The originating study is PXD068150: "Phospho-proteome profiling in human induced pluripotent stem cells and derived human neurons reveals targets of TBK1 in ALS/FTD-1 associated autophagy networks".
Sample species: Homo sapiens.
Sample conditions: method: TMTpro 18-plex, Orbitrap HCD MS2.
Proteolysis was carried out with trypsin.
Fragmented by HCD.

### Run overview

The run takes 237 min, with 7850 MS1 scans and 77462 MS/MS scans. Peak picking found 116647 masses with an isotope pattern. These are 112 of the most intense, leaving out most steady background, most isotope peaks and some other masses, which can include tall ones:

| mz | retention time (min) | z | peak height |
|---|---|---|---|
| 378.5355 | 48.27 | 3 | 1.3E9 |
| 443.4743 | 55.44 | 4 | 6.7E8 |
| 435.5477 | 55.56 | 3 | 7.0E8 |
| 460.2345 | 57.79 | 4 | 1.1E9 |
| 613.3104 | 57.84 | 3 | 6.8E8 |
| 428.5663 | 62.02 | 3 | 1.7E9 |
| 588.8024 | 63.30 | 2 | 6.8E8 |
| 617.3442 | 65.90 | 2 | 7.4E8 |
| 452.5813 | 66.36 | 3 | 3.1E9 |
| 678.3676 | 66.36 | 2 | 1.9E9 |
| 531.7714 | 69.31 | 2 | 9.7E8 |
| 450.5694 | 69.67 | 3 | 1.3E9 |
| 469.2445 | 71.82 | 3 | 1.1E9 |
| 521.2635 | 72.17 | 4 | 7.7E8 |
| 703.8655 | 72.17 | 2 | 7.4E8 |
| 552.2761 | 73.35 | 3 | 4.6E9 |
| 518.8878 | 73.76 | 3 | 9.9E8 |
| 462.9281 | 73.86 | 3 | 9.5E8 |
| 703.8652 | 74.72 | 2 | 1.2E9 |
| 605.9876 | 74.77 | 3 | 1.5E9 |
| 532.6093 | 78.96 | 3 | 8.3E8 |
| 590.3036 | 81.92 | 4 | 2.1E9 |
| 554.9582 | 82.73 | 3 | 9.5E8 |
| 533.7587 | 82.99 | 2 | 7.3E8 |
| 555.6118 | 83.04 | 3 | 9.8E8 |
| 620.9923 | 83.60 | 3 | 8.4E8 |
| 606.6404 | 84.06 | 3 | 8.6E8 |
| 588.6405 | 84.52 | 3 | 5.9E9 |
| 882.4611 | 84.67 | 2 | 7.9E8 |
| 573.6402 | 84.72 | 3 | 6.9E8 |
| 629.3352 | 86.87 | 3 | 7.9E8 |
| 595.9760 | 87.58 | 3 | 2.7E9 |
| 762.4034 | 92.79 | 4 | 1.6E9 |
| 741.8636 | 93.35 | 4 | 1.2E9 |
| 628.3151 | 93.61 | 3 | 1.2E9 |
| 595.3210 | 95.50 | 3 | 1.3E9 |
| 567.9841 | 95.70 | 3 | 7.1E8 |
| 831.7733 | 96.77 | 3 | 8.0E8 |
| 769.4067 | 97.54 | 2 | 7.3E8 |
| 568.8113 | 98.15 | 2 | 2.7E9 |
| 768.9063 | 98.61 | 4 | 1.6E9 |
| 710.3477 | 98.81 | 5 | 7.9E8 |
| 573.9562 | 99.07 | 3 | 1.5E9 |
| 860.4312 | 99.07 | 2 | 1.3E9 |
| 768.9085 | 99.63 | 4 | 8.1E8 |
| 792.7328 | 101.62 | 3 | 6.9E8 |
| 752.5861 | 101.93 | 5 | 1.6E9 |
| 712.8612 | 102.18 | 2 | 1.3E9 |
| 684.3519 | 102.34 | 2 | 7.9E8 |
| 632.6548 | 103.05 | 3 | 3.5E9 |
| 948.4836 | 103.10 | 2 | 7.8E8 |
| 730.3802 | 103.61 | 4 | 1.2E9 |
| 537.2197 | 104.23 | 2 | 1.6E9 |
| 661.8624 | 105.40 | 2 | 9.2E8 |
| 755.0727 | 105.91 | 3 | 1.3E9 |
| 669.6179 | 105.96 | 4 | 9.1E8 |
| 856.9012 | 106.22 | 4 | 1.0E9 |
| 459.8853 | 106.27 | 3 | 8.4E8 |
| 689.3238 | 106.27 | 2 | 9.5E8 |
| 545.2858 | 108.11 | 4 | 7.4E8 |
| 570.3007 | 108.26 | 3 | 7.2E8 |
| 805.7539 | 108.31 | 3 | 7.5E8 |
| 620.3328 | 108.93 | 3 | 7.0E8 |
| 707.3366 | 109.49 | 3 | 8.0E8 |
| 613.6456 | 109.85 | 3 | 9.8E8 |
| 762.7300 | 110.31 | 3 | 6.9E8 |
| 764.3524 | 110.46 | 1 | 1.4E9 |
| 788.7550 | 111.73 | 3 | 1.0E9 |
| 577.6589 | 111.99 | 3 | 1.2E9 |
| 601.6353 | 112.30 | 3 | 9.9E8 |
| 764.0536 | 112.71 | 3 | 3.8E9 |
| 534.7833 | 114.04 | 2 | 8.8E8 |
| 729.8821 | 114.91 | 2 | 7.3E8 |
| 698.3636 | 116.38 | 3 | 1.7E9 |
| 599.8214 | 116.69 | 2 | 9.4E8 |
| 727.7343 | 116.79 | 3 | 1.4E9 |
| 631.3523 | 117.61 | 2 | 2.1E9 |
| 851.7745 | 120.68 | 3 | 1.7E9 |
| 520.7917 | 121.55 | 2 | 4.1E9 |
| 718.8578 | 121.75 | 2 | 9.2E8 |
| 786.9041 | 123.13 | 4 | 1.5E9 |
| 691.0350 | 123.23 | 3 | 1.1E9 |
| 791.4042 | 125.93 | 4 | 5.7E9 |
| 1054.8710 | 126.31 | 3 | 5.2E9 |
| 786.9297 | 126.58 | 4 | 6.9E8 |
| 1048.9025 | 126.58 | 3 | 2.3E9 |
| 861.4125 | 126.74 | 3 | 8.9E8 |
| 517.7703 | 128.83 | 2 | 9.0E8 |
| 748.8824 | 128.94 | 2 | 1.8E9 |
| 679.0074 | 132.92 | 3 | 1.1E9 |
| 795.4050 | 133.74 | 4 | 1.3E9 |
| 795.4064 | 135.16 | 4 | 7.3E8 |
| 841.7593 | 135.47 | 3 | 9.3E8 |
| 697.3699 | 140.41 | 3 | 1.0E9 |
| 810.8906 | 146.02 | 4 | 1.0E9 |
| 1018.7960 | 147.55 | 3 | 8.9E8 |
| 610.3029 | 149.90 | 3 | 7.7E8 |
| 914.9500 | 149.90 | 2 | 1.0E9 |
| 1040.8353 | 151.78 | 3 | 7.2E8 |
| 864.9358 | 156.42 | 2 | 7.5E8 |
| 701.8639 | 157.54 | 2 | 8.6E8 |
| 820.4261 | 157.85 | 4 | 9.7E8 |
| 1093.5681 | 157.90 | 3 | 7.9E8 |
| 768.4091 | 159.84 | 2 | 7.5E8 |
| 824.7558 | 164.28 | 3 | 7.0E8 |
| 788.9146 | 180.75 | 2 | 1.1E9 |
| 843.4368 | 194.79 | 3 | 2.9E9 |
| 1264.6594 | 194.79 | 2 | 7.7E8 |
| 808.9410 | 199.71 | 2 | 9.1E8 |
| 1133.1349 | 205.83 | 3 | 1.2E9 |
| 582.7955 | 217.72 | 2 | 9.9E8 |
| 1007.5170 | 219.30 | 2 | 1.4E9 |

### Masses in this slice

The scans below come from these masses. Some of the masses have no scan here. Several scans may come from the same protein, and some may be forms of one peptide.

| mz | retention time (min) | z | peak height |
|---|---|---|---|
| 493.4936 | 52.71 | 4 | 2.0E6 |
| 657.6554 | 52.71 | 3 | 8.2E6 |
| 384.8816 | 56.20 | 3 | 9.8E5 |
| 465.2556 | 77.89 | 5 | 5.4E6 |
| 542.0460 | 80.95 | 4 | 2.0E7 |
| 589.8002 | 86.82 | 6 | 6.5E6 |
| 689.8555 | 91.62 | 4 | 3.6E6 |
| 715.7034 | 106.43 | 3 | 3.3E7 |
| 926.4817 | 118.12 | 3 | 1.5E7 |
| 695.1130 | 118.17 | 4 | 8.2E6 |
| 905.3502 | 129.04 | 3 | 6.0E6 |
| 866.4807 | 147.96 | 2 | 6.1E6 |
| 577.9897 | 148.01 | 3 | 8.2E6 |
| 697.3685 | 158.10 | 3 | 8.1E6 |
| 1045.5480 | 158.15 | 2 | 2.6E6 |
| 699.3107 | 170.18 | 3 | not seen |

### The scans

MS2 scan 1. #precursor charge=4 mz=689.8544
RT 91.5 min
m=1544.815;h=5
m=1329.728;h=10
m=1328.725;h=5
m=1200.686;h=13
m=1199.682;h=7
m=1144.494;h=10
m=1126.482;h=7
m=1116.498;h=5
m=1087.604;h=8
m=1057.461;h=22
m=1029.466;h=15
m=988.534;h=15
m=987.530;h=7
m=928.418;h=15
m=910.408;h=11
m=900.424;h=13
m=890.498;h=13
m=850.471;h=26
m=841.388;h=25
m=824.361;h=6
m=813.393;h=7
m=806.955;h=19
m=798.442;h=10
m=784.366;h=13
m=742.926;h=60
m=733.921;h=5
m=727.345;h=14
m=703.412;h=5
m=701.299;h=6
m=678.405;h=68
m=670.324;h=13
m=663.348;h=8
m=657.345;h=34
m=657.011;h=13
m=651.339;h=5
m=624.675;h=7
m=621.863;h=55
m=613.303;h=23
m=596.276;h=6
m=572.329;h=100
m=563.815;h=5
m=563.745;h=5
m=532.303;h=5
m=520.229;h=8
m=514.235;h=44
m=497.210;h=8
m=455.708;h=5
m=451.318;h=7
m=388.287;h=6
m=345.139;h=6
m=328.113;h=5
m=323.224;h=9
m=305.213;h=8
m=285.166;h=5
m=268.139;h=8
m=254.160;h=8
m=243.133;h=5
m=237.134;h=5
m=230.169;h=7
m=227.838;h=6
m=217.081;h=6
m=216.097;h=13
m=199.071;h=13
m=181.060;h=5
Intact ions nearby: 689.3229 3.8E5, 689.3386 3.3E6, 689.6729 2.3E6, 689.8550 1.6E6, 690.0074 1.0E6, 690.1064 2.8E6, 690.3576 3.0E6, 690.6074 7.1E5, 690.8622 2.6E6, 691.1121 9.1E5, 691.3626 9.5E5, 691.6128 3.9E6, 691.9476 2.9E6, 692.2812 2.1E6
Fragment annotation:
199.071: SE-H2O internal
216.097: SQ internal
217.081: SE internal
243.133: EL internal
254.160: PR internal
268.139: b2-NH3
285.166: b2
305.213: tag ion
345.139: ESQ internal
451.318: y1
455.708: b10-H2O 2+
497.210: b4-NH3
514.235: b4
520.229: b11-H2O 2+
563.745: b12-H2O 2+
563.815: y8-NH3 2+
572.329: y8 2+
596.276: b5-NH3
613.303: b5
621.863: y9 2+
670.324: b6
678.405: y10 2+
701.299: b14 2+
727.345: b7
733.921: y11-H2O 2+
742.926: y11 2+
784.366: b8
798.442: y12-NH3 2+
806.955: y12 2+
813.393: a9
824.361: b9-NH3
841.388: b9
850.471: y13 2+
890.498: y6
900.424: a10
910.408: b10-H2O
928.418: b10
1029.466: a11
1057.461: b11
1116.498: a12
1126.482: b12-H2O
1144.494: b12
Proposed sequence: QRNDVGGGGSESQELVPRPGGNNK[+304.2071] (0.98)
Source protein: Smad nuclear-interacting protein 1 (SNIP1, Q8TAD8)

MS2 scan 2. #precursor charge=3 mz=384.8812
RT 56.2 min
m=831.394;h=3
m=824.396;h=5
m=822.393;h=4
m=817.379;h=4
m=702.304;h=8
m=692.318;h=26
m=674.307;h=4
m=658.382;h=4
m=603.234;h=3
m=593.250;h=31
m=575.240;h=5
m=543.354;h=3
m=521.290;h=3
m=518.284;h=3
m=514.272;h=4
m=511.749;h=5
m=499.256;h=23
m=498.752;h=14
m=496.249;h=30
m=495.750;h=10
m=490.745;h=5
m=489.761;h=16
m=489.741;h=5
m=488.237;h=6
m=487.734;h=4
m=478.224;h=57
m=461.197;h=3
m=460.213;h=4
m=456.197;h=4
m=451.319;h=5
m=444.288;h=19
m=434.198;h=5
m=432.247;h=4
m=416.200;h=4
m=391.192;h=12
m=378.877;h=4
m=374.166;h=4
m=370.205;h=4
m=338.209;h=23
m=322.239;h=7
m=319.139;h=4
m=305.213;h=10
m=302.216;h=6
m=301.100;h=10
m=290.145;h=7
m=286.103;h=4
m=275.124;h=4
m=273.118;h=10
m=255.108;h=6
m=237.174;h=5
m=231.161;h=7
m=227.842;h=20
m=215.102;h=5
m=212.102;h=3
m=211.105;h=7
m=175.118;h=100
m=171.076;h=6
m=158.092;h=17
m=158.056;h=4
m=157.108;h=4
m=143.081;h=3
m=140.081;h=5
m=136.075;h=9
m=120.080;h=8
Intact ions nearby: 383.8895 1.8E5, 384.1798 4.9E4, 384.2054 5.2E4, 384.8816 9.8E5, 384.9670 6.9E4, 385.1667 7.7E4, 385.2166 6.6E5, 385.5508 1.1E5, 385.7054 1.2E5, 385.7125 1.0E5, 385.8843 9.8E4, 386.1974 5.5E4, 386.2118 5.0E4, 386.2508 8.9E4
Fragment annotation:
157.108: y1-H2O
158.092: y1-NH3
175.118: y1
215.102: VD internal
231.161: b1 2+
273.118: y2-NH3
290.145: y2
305.213: tag ion
338.209: b3 2+
374.166: y3-NH3
378.877: prec-H2O 3+
391.192: y3
432.247: b5 2+
460.213: y4-H2O
461.197: y4-NH3
478.224: y4
489.761: b6 2+
543.354: b2-NH3
575.240: y5-H2O
593.250: y5
658.382: b3-NH3
674.307: y6-H2O
692.318: y6
Proposed sequence: [+304.2071]-RVDSTDR (0.99)
Source protein: NEDD4-like E3 ubiquitin-protein ligase WWP1 (WWP1, Q9H0M0)

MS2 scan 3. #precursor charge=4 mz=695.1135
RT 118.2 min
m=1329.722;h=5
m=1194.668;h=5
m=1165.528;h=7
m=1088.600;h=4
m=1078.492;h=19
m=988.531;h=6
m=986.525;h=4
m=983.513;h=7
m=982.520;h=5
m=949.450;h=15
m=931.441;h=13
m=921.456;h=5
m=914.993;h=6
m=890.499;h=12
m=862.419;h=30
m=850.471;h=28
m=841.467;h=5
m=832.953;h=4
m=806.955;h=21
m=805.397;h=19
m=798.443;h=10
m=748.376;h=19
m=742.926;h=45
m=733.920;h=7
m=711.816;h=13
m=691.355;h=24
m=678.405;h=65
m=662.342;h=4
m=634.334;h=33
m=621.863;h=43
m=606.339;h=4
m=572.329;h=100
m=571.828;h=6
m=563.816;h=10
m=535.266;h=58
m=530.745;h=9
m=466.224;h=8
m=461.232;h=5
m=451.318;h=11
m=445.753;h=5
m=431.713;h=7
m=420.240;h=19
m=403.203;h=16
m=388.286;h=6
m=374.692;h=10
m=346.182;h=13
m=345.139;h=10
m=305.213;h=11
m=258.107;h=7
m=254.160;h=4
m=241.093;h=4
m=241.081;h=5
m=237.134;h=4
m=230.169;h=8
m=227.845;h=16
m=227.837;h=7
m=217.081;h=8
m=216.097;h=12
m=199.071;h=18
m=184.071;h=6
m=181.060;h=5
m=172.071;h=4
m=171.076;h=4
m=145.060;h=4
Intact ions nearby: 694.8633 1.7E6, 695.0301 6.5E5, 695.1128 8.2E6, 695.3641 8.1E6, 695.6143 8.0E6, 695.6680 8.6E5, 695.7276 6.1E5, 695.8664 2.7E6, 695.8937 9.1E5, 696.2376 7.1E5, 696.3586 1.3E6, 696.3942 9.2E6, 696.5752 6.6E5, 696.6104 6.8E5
Against scan 1, this peptide measures about 21.04 Da heavier. Shared peaks include scan 1's y1, y6, y8 2+, y9 2+, y10 2+, y11 2+, y12 2+ and y13 2+. Shifted by that mass: scan 1's b4 to 535.266 (b2 here), b5 to 634.334 (b3 here), b6 to 691.355 (b4 here), b7 to 748.376 (b5 here), b8 to 805.397 (b6 here).
Fragment annotation:
145.060: GS internal
172.071: GN internal
199.071: SE-H2O internal
216.097: SQ internal
217.081: SE internal
254.160: PR internal
258.107: QE internal
305.213: tag ion
345.139: ESQ internal
420.240: b1
445.753: y6 2+
451.318: y1
535.266: b2
563.816: y8-NH3 2+
572.329: y8 2+
606.339: a3
621.863: y9 2+
634.334: b3
678.405: y10 2+
691.355: b4
733.920: y11-H2O 2+
742.926: y11 2+
748.376: b5
798.443: y12-NH3 2+
805.397: b6
806.955: y12 2+
841.467: y13-H2O 2+
850.471: y13 2+
862.419: b7
890.499: y6
914.993: y14 2+
921.456: a8
931.441: b8-H2O
949.450: b8
1078.492: b9
1165.528: b10
Proposed sequence: [+304.2071]-N[+0.9840]DVGGGGSESQELVPRPGGNNK[+304.2071] (0.99)
Source protein: Smad nuclear-interacting protein 1 (SNIP1, Q8TAD8)

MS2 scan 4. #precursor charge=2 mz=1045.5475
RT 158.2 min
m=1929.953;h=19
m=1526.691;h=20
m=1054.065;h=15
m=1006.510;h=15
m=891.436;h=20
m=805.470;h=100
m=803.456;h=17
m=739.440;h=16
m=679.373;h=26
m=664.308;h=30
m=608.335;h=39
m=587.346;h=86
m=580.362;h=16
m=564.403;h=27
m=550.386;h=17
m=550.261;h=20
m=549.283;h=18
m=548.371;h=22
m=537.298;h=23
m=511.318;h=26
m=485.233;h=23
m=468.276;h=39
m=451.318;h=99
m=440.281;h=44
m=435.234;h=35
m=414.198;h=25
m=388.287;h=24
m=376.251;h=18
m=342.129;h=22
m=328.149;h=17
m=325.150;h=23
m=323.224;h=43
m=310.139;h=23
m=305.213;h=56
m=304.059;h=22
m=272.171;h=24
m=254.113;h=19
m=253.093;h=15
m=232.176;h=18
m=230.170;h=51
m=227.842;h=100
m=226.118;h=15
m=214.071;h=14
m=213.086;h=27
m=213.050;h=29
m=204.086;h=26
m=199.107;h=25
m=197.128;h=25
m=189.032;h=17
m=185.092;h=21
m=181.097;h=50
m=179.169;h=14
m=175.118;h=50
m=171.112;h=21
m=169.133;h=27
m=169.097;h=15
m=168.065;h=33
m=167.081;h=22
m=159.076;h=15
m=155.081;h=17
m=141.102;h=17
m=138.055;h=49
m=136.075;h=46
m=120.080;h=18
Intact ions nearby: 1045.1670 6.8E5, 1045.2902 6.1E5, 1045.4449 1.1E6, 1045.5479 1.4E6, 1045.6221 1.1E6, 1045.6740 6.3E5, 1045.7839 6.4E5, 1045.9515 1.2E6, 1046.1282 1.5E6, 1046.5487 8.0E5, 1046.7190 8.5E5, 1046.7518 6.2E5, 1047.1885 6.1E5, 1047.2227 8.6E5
Fragment annotation:
120.080: immonium F
305.213: tag ion
451.318: y1
549.283: b2
564.403: y2
664.308: b3
891.436: b5
1526.691: b11
Proposed sequence: [+304.2071]-EDDLNSFNATDLK[+304.2071] (0.90)
Source protein: Leukotriene A-4 hydrolase (LTA4H, P09960)

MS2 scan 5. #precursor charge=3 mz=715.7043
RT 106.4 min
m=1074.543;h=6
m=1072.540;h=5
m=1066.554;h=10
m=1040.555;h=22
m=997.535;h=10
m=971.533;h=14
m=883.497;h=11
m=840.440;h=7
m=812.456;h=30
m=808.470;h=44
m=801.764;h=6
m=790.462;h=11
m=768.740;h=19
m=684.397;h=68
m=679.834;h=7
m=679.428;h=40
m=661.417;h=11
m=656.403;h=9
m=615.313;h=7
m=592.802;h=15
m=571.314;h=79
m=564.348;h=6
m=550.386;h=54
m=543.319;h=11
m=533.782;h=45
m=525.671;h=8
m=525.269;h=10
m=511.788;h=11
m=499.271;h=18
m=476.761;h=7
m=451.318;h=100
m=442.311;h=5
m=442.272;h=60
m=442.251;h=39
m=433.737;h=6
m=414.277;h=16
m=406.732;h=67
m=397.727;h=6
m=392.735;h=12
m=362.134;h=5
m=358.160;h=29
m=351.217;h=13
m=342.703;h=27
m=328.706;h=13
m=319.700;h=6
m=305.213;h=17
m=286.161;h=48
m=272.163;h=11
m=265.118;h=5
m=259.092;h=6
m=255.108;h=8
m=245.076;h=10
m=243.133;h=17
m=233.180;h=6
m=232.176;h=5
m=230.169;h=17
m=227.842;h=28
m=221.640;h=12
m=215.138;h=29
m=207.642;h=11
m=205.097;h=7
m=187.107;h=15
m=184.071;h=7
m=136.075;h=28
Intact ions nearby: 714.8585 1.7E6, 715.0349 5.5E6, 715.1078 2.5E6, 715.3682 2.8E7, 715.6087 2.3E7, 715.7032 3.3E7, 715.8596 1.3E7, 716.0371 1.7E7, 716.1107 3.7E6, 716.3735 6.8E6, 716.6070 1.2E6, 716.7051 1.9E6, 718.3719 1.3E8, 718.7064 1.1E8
Fragment annotation: none made
Proposed sequence: not identified

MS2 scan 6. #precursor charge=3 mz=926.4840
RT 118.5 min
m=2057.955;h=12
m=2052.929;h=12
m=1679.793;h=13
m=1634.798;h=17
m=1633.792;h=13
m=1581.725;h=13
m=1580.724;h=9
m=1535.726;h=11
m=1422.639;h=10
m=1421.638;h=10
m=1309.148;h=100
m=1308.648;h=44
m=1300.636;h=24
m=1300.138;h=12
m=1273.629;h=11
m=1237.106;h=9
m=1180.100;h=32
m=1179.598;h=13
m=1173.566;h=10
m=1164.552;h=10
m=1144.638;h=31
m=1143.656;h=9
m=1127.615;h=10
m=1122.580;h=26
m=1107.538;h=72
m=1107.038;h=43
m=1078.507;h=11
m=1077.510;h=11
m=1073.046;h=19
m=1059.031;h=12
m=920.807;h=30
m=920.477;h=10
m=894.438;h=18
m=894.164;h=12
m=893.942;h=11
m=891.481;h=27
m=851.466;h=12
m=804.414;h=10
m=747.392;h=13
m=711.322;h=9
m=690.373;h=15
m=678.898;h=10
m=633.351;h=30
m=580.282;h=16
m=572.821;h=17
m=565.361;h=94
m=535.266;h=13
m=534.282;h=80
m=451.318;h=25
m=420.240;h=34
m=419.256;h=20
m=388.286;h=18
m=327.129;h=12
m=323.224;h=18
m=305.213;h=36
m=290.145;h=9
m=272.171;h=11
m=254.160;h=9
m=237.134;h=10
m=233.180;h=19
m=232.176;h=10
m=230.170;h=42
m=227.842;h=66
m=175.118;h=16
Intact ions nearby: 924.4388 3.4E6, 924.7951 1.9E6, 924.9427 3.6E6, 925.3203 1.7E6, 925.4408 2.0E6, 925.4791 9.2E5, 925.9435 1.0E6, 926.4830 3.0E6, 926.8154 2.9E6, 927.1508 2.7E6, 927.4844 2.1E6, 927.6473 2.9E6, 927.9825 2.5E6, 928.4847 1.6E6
Fragment annotation:
254.160: PR internal
305.213: tag ion
327.129: PGGN[+0.9840] internal
419.256: b1
451.318: y1
534.282: b2
565.361: y2
572.821: y8 2+
580.282: PRPGGN[+0.9840] internal
633.351: b3
678.898: y10 2+
690.373: b4
747.392: b5
804.414: b6
891.481: y6
920.477: prec-H2O 3+
920.807: prec-NH3 3+
1073.046: y19 2+
1077.510: b9
1078.507: b9 isotope
1107.038: b20 2+
1107.538: b20 2+ isotope
1122.580: y20 2+
1127.615: y8-NH3
1144.638: y8
1180.100: y21 2+
1421.638: b12
1422.639: b12 isotope
1633.792: b14
1634.798: b14 isotope
Proposed sequence: [+304.2071]-NDVGGGGSESQELVPRPGGN[+0.9840]NK[+304.2071] (0.98)
Source protein: Smad nuclear-interacting protein 1 (SNIP1, Q8TAD8)

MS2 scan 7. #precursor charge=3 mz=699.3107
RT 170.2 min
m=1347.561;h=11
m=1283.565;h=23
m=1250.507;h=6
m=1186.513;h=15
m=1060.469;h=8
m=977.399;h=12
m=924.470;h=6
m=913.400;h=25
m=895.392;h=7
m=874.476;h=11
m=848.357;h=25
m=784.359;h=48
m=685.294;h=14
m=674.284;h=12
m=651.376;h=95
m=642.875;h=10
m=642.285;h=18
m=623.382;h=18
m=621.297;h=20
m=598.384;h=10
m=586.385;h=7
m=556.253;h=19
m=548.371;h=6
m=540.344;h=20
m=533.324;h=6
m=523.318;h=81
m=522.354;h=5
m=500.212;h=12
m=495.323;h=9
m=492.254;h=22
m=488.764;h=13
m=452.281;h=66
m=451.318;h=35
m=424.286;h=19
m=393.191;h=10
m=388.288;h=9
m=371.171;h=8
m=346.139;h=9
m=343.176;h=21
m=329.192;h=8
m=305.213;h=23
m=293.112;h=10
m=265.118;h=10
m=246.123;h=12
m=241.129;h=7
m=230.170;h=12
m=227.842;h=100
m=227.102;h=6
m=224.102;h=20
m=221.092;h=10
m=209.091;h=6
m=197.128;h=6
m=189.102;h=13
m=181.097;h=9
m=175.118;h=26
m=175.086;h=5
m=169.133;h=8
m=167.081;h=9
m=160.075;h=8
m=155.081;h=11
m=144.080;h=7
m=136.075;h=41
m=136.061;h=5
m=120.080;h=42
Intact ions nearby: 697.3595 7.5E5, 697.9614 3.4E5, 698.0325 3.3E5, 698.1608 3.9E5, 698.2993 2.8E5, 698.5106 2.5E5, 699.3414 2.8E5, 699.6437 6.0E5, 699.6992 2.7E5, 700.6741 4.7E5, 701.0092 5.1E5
Fragment annotation:
120.080: immonium F
136.075: immonium Y
155.081: PG internal
175.118: y1
265.118: EY-CO internal
293.112: EY internal
305.213: tag ion
329.192: y3-CH4SO
393.191: y3
424.286: a1
452.281: b1
492.254: y4-CH4SO
495.323: a2
523.318: b2
556.253: y4
621.297: y5-CH4SO
623.382: a3
651.376: b3
674.284: y11-H3PO4 2+
685.294: y5
784.359: y6-CH4SO
848.357: y6
874.476: b6-H3PO4
913.400: y7-CH4SO
977.399: y7
1060.469: y8-CH4SO
1250.507: y10-H3PO4
1347.561: y11-H3PO4
Proposed sequence: [+304.2071]-FAQPGS[+79.9663]FEYEYAM[+15.9949]R (0.99)
Source protein: Non-POU domain-containing octamer-binding protein (NONO, Q15233)

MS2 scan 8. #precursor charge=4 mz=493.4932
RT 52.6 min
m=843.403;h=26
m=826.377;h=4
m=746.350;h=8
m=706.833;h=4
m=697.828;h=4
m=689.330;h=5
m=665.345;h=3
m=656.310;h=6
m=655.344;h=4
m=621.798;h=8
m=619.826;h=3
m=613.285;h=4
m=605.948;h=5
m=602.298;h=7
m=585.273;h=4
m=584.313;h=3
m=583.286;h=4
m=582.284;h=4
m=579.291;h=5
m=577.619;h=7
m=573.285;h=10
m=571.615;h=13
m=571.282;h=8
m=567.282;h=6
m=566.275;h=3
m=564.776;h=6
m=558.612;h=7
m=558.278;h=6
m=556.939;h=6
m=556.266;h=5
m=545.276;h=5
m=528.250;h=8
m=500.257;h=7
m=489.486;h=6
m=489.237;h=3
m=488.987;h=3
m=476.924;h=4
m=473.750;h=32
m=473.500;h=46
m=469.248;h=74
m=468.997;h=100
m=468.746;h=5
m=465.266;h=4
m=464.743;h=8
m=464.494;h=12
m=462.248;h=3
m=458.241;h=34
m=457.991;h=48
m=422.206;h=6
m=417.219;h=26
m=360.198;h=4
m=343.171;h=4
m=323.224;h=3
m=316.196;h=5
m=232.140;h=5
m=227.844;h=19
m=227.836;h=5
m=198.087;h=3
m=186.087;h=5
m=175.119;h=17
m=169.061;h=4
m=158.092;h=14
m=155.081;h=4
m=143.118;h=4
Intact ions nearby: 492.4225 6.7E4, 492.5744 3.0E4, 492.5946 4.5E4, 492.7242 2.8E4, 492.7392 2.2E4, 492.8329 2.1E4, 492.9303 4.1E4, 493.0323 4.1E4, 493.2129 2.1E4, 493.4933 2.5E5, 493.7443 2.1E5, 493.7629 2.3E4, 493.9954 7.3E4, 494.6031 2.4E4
Fragment annotation:
155.081: PG internal
158.092: y1-NH3
175.119: y1
186.087: GQ internal
232.140: y2
316.196: b3-H3PO4 2+
343.171: y3-NH3
360.198: y3
417.219: y4
422.206: b4 2+
468.997: prec-H3PO4 4+
469.248: prec-H3PO4 4+ isotope
488.987: prec-H2O 4+
489.237: prec-NH3 4+
489.486: prec-NH3 4+ isotope
500.257: y10 2+
528.250: y5-NH3
545.276: y5
556.266: b6-NH3 2+
564.776: b6 2+
585.273: y6-NH3
602.298: y6
613.285: y12-NH3 2+
621.798: y12 2+
656.310: y13-H3PO4 2+
689.330: y7
706.833: y14-H3PO4 2+
746.350: y8
826.377: b4-NH3
843.403: b4
Proposed sequence: [+304.2071]-RTS[+79.9663]NERPGSGQGQGR (0.85) / [+304.2071]-RT[+79.9663]SNERPGSGQGQGR (0.15)
Source protein: Smad nuclear-interacting protein 1 (SNIP1, Q8TAD8)

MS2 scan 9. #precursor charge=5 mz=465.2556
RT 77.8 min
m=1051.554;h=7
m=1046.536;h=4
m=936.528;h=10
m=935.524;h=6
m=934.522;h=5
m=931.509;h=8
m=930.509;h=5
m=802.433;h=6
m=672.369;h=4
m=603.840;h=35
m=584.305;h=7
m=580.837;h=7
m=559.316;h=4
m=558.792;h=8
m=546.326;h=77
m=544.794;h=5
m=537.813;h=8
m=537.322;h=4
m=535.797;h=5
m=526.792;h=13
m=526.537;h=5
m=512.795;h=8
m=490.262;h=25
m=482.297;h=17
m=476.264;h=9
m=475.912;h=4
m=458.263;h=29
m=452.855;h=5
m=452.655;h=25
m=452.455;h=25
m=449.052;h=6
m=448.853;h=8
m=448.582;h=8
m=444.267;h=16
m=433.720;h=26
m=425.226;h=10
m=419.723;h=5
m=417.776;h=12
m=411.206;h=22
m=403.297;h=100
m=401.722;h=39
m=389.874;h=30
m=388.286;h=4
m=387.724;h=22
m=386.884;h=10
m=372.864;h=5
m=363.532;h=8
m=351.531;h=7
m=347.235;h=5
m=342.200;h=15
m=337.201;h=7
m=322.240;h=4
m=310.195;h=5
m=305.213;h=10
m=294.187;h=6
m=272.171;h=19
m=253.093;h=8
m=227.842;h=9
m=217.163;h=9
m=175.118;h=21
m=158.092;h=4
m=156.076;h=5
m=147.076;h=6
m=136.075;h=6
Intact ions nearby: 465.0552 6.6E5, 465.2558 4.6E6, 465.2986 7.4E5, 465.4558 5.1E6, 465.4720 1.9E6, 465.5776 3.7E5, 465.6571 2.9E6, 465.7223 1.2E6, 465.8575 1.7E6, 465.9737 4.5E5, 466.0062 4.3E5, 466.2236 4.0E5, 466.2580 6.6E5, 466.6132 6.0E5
Fragment annotation:
158.092: y1-NH3
175.118: y1
305.213: tag ion
372.864: b6 3+
411.206: b7 3+
417.776: y4 2+
433.720: b4 2+
448.582: y8 3+
452.455: prec-CH4SO 5+
452.655: prec-CH4SO 5+ isotope
452.855: prec-CH4SO 5+ 2nd isotope
482.297: y5 2+
490.262: b5 2+
537.322: y6-H2O 2+
537.813: y6-NH3 2+
546.326: y6 2+
558.792: b6 2+
603.840: y7 2+
672.369: y8 2+
802.433: b4-CH4SO
Proposed sequence: [+304.2071]-RM[+15.9949]EELHN[+0.9840]QEVQK[+304.2071]R (0.95)
Source protein: Non-POU domain-containing octamer-binding protein (NONO, Q15233)

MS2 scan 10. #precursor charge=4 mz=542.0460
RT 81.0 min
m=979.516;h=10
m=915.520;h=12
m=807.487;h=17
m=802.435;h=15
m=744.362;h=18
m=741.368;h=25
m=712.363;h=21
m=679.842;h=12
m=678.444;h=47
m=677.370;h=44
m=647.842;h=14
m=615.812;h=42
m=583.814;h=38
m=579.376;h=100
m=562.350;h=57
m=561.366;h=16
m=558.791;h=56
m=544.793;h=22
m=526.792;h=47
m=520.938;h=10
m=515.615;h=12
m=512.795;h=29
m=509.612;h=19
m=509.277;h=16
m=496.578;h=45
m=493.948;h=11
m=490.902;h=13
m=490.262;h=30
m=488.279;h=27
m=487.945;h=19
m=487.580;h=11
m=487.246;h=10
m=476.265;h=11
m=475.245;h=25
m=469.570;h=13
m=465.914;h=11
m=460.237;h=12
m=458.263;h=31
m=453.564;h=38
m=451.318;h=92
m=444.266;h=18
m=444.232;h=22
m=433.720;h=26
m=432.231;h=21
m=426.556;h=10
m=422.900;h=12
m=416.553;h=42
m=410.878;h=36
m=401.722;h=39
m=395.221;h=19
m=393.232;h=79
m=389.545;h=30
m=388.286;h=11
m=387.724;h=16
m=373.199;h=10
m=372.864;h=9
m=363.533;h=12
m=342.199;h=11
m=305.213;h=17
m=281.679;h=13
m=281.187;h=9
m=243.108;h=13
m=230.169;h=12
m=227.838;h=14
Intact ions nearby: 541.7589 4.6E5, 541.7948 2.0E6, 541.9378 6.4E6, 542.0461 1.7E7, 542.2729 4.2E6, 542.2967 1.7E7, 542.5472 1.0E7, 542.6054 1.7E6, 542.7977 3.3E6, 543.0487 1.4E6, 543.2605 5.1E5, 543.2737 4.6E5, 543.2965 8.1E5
Compared with scan 9, the neutral mass is about 157.09 Da lighter. The peaks in common include that scan's b4 2+, b5 2+, b6 2+ and b6 3+.
Fragment annotation:
243.108: NQ internal
281.679: y2-NH3 2+
305.213: tag ion
372.864: b6 3+
373.199: b6 3+ isotope
410.878: b7 3+
433.720: b4 2+
451.318: y1
453.564: b8 3+
490.262: b5 2+
496.578: b9 3+
558.791: b6 2+
561.366: y2-H2O
562.350: y2-NH3
579.376: y2
615.812: b7 2+
678.444: y3
679.842: b8 2+
744.362: b9 2+
802.435: b4-CH4SO
807.487: y4
915.520: b5-CH4SO
979.516: b5
Proposed sequence: [+304.2071]-RM[+15.9949]EELHNQEVQK[+304.2071] (0.99)
Source protein: Non-POU domain-containing octamer-binding protein (NONO, Q15233)

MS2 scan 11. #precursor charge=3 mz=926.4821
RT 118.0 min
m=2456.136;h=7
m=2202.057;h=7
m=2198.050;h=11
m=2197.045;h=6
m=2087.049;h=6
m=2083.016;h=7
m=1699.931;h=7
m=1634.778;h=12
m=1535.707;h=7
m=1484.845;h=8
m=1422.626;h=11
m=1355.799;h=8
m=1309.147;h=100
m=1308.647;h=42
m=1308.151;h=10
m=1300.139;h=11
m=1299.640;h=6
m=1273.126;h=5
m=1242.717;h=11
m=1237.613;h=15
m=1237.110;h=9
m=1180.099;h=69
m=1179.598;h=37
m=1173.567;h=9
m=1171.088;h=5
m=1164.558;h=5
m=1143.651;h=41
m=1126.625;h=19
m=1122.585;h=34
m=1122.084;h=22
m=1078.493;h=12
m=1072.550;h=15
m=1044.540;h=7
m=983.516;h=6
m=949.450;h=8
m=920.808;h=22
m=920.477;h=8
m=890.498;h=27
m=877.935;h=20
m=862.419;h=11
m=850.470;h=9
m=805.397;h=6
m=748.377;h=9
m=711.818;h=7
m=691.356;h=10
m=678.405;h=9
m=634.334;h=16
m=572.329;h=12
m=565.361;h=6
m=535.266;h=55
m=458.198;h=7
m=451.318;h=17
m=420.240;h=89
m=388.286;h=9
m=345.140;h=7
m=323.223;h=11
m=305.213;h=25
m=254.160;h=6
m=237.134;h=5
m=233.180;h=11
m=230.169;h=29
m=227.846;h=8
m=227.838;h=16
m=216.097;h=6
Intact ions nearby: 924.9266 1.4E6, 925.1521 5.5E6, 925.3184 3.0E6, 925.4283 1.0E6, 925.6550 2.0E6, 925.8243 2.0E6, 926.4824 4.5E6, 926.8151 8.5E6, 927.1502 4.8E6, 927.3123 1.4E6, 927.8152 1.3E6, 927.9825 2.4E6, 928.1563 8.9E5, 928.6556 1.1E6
Same neutral mass as scan 3, at another charge and at about the same time. Recurring here: that scan's b7, b8, b9, y1, y6, y8 2+, y10 2+ and y13 2+.
Fragment annotation:
216.097: SQ internal
254.160: PR internal
305.213: tag ion
345.140: ESQ internal
420.240: b1
451.318: y1
535.266: b2
565.361: y2
572.329: y8 2+
634.334: b3
678.405: y10 2+
691.356: b4
748.377: b5
805.397: b6
850.470: y13 2+
862.419: b7
890.498: y6
920.477: prec-H2O 3+
920.808: prec-NH3 3+
949.450: b8
1072.550: y19 2+
1078.493: b9
1122.084: y20 2+
1122.585: y20 2+ isotope
1126.625: y8-NH3
1143.651: y8
1171.088: y21-NH3 2+
1179.598: y21 2+
1180.099: y21 2+ isotope
1242.717: y9
1355.799: y10
1422.626: b12
1484.845: y11
1535.707: b13
1634.778: b14
1699.931: y13
Proposed sequence: [+304.2071]-N[+0.9840]DVGGGGSESQELVPRPGGNNK[+304.2071] (0.99)
Source protein: Smad nuclear-interacting protein 1 (SNIP1, Q8TAD8)

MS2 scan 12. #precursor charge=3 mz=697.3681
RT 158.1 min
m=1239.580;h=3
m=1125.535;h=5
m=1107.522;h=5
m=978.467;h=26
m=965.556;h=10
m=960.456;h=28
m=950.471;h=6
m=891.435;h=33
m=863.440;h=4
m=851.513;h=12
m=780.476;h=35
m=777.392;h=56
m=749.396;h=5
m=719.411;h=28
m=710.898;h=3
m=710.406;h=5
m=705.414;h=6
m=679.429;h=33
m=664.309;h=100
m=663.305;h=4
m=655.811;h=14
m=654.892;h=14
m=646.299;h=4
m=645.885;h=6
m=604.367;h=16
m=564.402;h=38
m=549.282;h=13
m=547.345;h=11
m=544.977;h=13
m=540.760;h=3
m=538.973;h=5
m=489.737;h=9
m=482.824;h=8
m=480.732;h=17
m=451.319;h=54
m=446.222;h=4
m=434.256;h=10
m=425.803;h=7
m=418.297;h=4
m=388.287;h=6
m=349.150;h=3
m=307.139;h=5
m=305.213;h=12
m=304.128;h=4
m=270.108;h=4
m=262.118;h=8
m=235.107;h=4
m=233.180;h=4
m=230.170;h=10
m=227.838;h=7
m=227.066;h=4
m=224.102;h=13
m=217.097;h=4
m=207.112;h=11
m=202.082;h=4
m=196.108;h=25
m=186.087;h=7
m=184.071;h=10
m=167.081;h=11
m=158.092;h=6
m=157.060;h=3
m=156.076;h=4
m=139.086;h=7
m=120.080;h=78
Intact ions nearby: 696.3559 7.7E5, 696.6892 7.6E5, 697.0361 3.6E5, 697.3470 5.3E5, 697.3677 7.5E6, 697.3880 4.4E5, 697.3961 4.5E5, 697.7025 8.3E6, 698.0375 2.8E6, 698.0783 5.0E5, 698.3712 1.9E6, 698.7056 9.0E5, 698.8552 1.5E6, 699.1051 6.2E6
The same neutral mass as scan 4, in a different charge state and at about the same time. The peaks in common include scan 4's b2, b3, b5, y1 and y2.
Fragment annotation:
120.080: immonium F
158.092: NA-CO internal
184.071: NS-H2O internal
186.087: NA internal
202.082: NS internal
207.112: SF-CO internal
217.097: SF-H2O internal
235.107: SF internal
262.118: FN internal
305.213: tag ion
349.150: NSF internal
434.256: b1
451.319: y1
549.282: b2
564.402: y2
646.299: b3-H2O
664.309: b3
679.429: y3
749.396: a4
777.392: b4
780.476: y4
851.513: y5
863.440: a5
891.435: b5
950.471: a6
960.456: b6-H2O
965.556: y6
978.467: b6
1107.522: b7-H2O
1125.535: b7
1239.580: b8
Proposed sequence: [+304.2071]-EDDLNSFNATDLK[+304.2071] (0.99)
Source protein: Leukotriene A-4 hydrolase (LTA4H, P09960)

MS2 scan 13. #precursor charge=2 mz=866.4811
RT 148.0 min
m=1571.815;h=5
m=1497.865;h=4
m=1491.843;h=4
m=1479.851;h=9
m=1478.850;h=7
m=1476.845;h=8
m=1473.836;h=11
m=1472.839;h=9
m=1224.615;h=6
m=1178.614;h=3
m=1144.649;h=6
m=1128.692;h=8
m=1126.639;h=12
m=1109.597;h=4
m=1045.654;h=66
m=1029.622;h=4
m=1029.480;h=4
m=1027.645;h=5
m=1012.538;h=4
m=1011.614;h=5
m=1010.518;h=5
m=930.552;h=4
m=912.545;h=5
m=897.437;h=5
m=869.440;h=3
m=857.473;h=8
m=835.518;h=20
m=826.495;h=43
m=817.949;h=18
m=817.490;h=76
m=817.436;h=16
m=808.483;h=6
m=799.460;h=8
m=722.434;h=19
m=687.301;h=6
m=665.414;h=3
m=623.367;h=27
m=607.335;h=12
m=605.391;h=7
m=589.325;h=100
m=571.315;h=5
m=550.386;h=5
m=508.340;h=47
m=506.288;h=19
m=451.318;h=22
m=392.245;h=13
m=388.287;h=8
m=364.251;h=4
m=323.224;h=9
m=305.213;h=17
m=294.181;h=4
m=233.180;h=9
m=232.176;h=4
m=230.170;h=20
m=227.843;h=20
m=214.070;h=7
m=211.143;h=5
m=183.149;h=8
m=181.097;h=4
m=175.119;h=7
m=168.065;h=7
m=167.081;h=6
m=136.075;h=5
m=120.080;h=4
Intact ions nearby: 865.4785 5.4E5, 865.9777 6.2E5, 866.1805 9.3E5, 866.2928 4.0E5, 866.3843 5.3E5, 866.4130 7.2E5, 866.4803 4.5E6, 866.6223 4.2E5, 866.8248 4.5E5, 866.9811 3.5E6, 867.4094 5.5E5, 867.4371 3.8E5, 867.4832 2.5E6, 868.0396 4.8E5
Fragment annotation:
183.149: PI-CO internal
211.143: PI internal
305.213: tag ion
364.251: a1
392.245: b1
451.318: y1
506.288: b2
508.340: y2
589.325: b3-H3PO4
623.367: y3
687.301: b3
722.434: y4
799.460: b5-H3PO4
817.490: prec-H3PO4 2+
835.518: y5
857.473: prec-H2O 2+
869.440: a5
897.437: b5
912.545: b6-H3PO4
1010.518: b6
1011.614: b7-H3PO4
1027.645: y7-H2O
1045.654: y7
1109.597: b7
1126.639: b8-H3PO4
1128.692: y8-H3PO4
1224.615: b8
Proposed sequence: [+304.2071]-SNT[+79.9663]PILVDGK[+304.2071] (0.99)
Source protein: Glucose-6-phosphate isomerase (GPI, P06744)

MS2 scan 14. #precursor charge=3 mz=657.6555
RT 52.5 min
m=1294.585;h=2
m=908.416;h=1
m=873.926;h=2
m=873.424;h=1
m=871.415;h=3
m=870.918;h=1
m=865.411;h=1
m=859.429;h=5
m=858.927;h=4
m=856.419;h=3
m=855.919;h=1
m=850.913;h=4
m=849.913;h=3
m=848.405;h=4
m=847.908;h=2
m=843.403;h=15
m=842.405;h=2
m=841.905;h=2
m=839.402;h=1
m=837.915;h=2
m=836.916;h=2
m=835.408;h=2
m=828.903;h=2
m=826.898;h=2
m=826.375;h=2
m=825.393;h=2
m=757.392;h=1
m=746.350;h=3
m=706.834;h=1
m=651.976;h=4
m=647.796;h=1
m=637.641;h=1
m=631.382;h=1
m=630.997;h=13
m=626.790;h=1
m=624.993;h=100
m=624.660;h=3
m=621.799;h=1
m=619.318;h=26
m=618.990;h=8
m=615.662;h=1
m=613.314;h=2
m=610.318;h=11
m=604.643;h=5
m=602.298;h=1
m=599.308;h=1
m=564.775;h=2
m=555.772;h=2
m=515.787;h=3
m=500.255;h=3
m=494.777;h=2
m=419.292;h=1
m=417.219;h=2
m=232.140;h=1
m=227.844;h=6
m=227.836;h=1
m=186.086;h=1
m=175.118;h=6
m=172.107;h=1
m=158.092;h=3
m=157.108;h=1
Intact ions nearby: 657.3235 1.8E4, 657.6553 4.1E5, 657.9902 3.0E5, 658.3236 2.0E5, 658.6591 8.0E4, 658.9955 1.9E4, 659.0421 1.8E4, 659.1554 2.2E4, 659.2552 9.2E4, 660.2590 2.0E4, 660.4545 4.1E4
The same neutral mass as scan 8, in a different charge state and at about the same time. Shared peaks include that scan's b6 2+, y1, y2, y4, y6, y8, y10 2+ and y12 2+.
Fragment annotation:
157.108: y1-H2O
158.092: y1-NH3
175.118: y1
186.086: GQ internal
232.140: y2
417.219: y4
500.255: y10 2+
515.787: b6-H3PO4 2+
555.772: b6-H2O 2+
564.775: b6 2+
602.298: y6
621.799: y12 2+
624.993: prec-H3PO4 3+
631.382: b3-H3PO4
651.976: prec-NH3 3+
706.834: y14-H3PO4 2+
746.350: y8
757.392: b12-H3PO4 2+
825.393: b4-H2O
826.375: b4-NH3
843.403: b4
Proposed sequence: [+304.2071]-RTS[+79.9663]NERPGSGQGQGR (0.65) / [+304.2071]-RT[+79.9663]SNERPGSGQGQGR (0.30)
Source protein: Smad nuclear-interacting protein 1 (SNIP1, Q8TAD8)

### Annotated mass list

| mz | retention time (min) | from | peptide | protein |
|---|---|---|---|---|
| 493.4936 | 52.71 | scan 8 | [+304.2071]-RTS[+79.9663]NERPGSGQGQGR (site uncertain) | SNIP1 |
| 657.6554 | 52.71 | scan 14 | [+304.2071]-RTS[+79.9663]NERPGSGQGQGR (site uncertain) | SNIP1 |
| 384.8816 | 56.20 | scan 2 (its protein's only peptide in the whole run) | [+304.2071]-RVDSTDR | WWP1 (rests on one peptide) |
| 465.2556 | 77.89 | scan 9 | [+304.2071]-RM[+15.9949]EELHN[+0.9840]QEVQK[+304.2071]R | NONO |
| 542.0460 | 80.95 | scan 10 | [+304.2071]-RM[+15.9949]EELHNQEVQK[+304.2071] | NONO |
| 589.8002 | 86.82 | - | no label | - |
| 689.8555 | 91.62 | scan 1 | QRNDVGGGGSESQELVPRPGGNNK[+304.2071] | SNIP1 |
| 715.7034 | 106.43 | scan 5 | no label | - |
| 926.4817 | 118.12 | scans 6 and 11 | [+304.2071]-N[+0.9840]DVGGGGSESQELVPRPGGNNK[+304.2071] | SNIP1 |
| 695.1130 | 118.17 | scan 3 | [+304.2071]-N[+0.9840]DVGGGGSESQELVPRPGGNNK[+304.2071] | SNIP1 |
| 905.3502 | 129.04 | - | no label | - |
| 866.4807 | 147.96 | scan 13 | [+304.2071]-SNT[+79.9663]PILVDGK[+304.2071] | GPI |
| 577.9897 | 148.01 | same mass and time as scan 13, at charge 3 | [+304.2071]-SNT[+79.9663]PILVDGK[+304.2071] | GPI |
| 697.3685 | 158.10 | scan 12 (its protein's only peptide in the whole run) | [+304.2071]-EDDLNSFNATDLK[+304.2071] | LTA4H (rests on one peptide) |
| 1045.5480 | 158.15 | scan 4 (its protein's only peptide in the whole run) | [+304.2071]-EDDLNSFNATDLK[+304.2071] | LTA4H (rests on one peptide) |
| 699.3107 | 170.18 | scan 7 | [+304.2071]-FAQPGS[+79.9663]FEYEYAM[+15.9949]R | NONO |

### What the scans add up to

- Scans 1, 3, 6, 8, 11 and 14: 3 peptides of Smad nuclear-interacting protein 1 (SNIP1, Q8TAD8). These scans cover residues 151-165 and 191-214 of its 396 residues.
- Scans 7, 9 and 10: 3 peptides of Non-POU domain-containing octamer-binding protein (NONO, Q15233). These scans cover residues 257-270 and 325-337 of its 471 residues.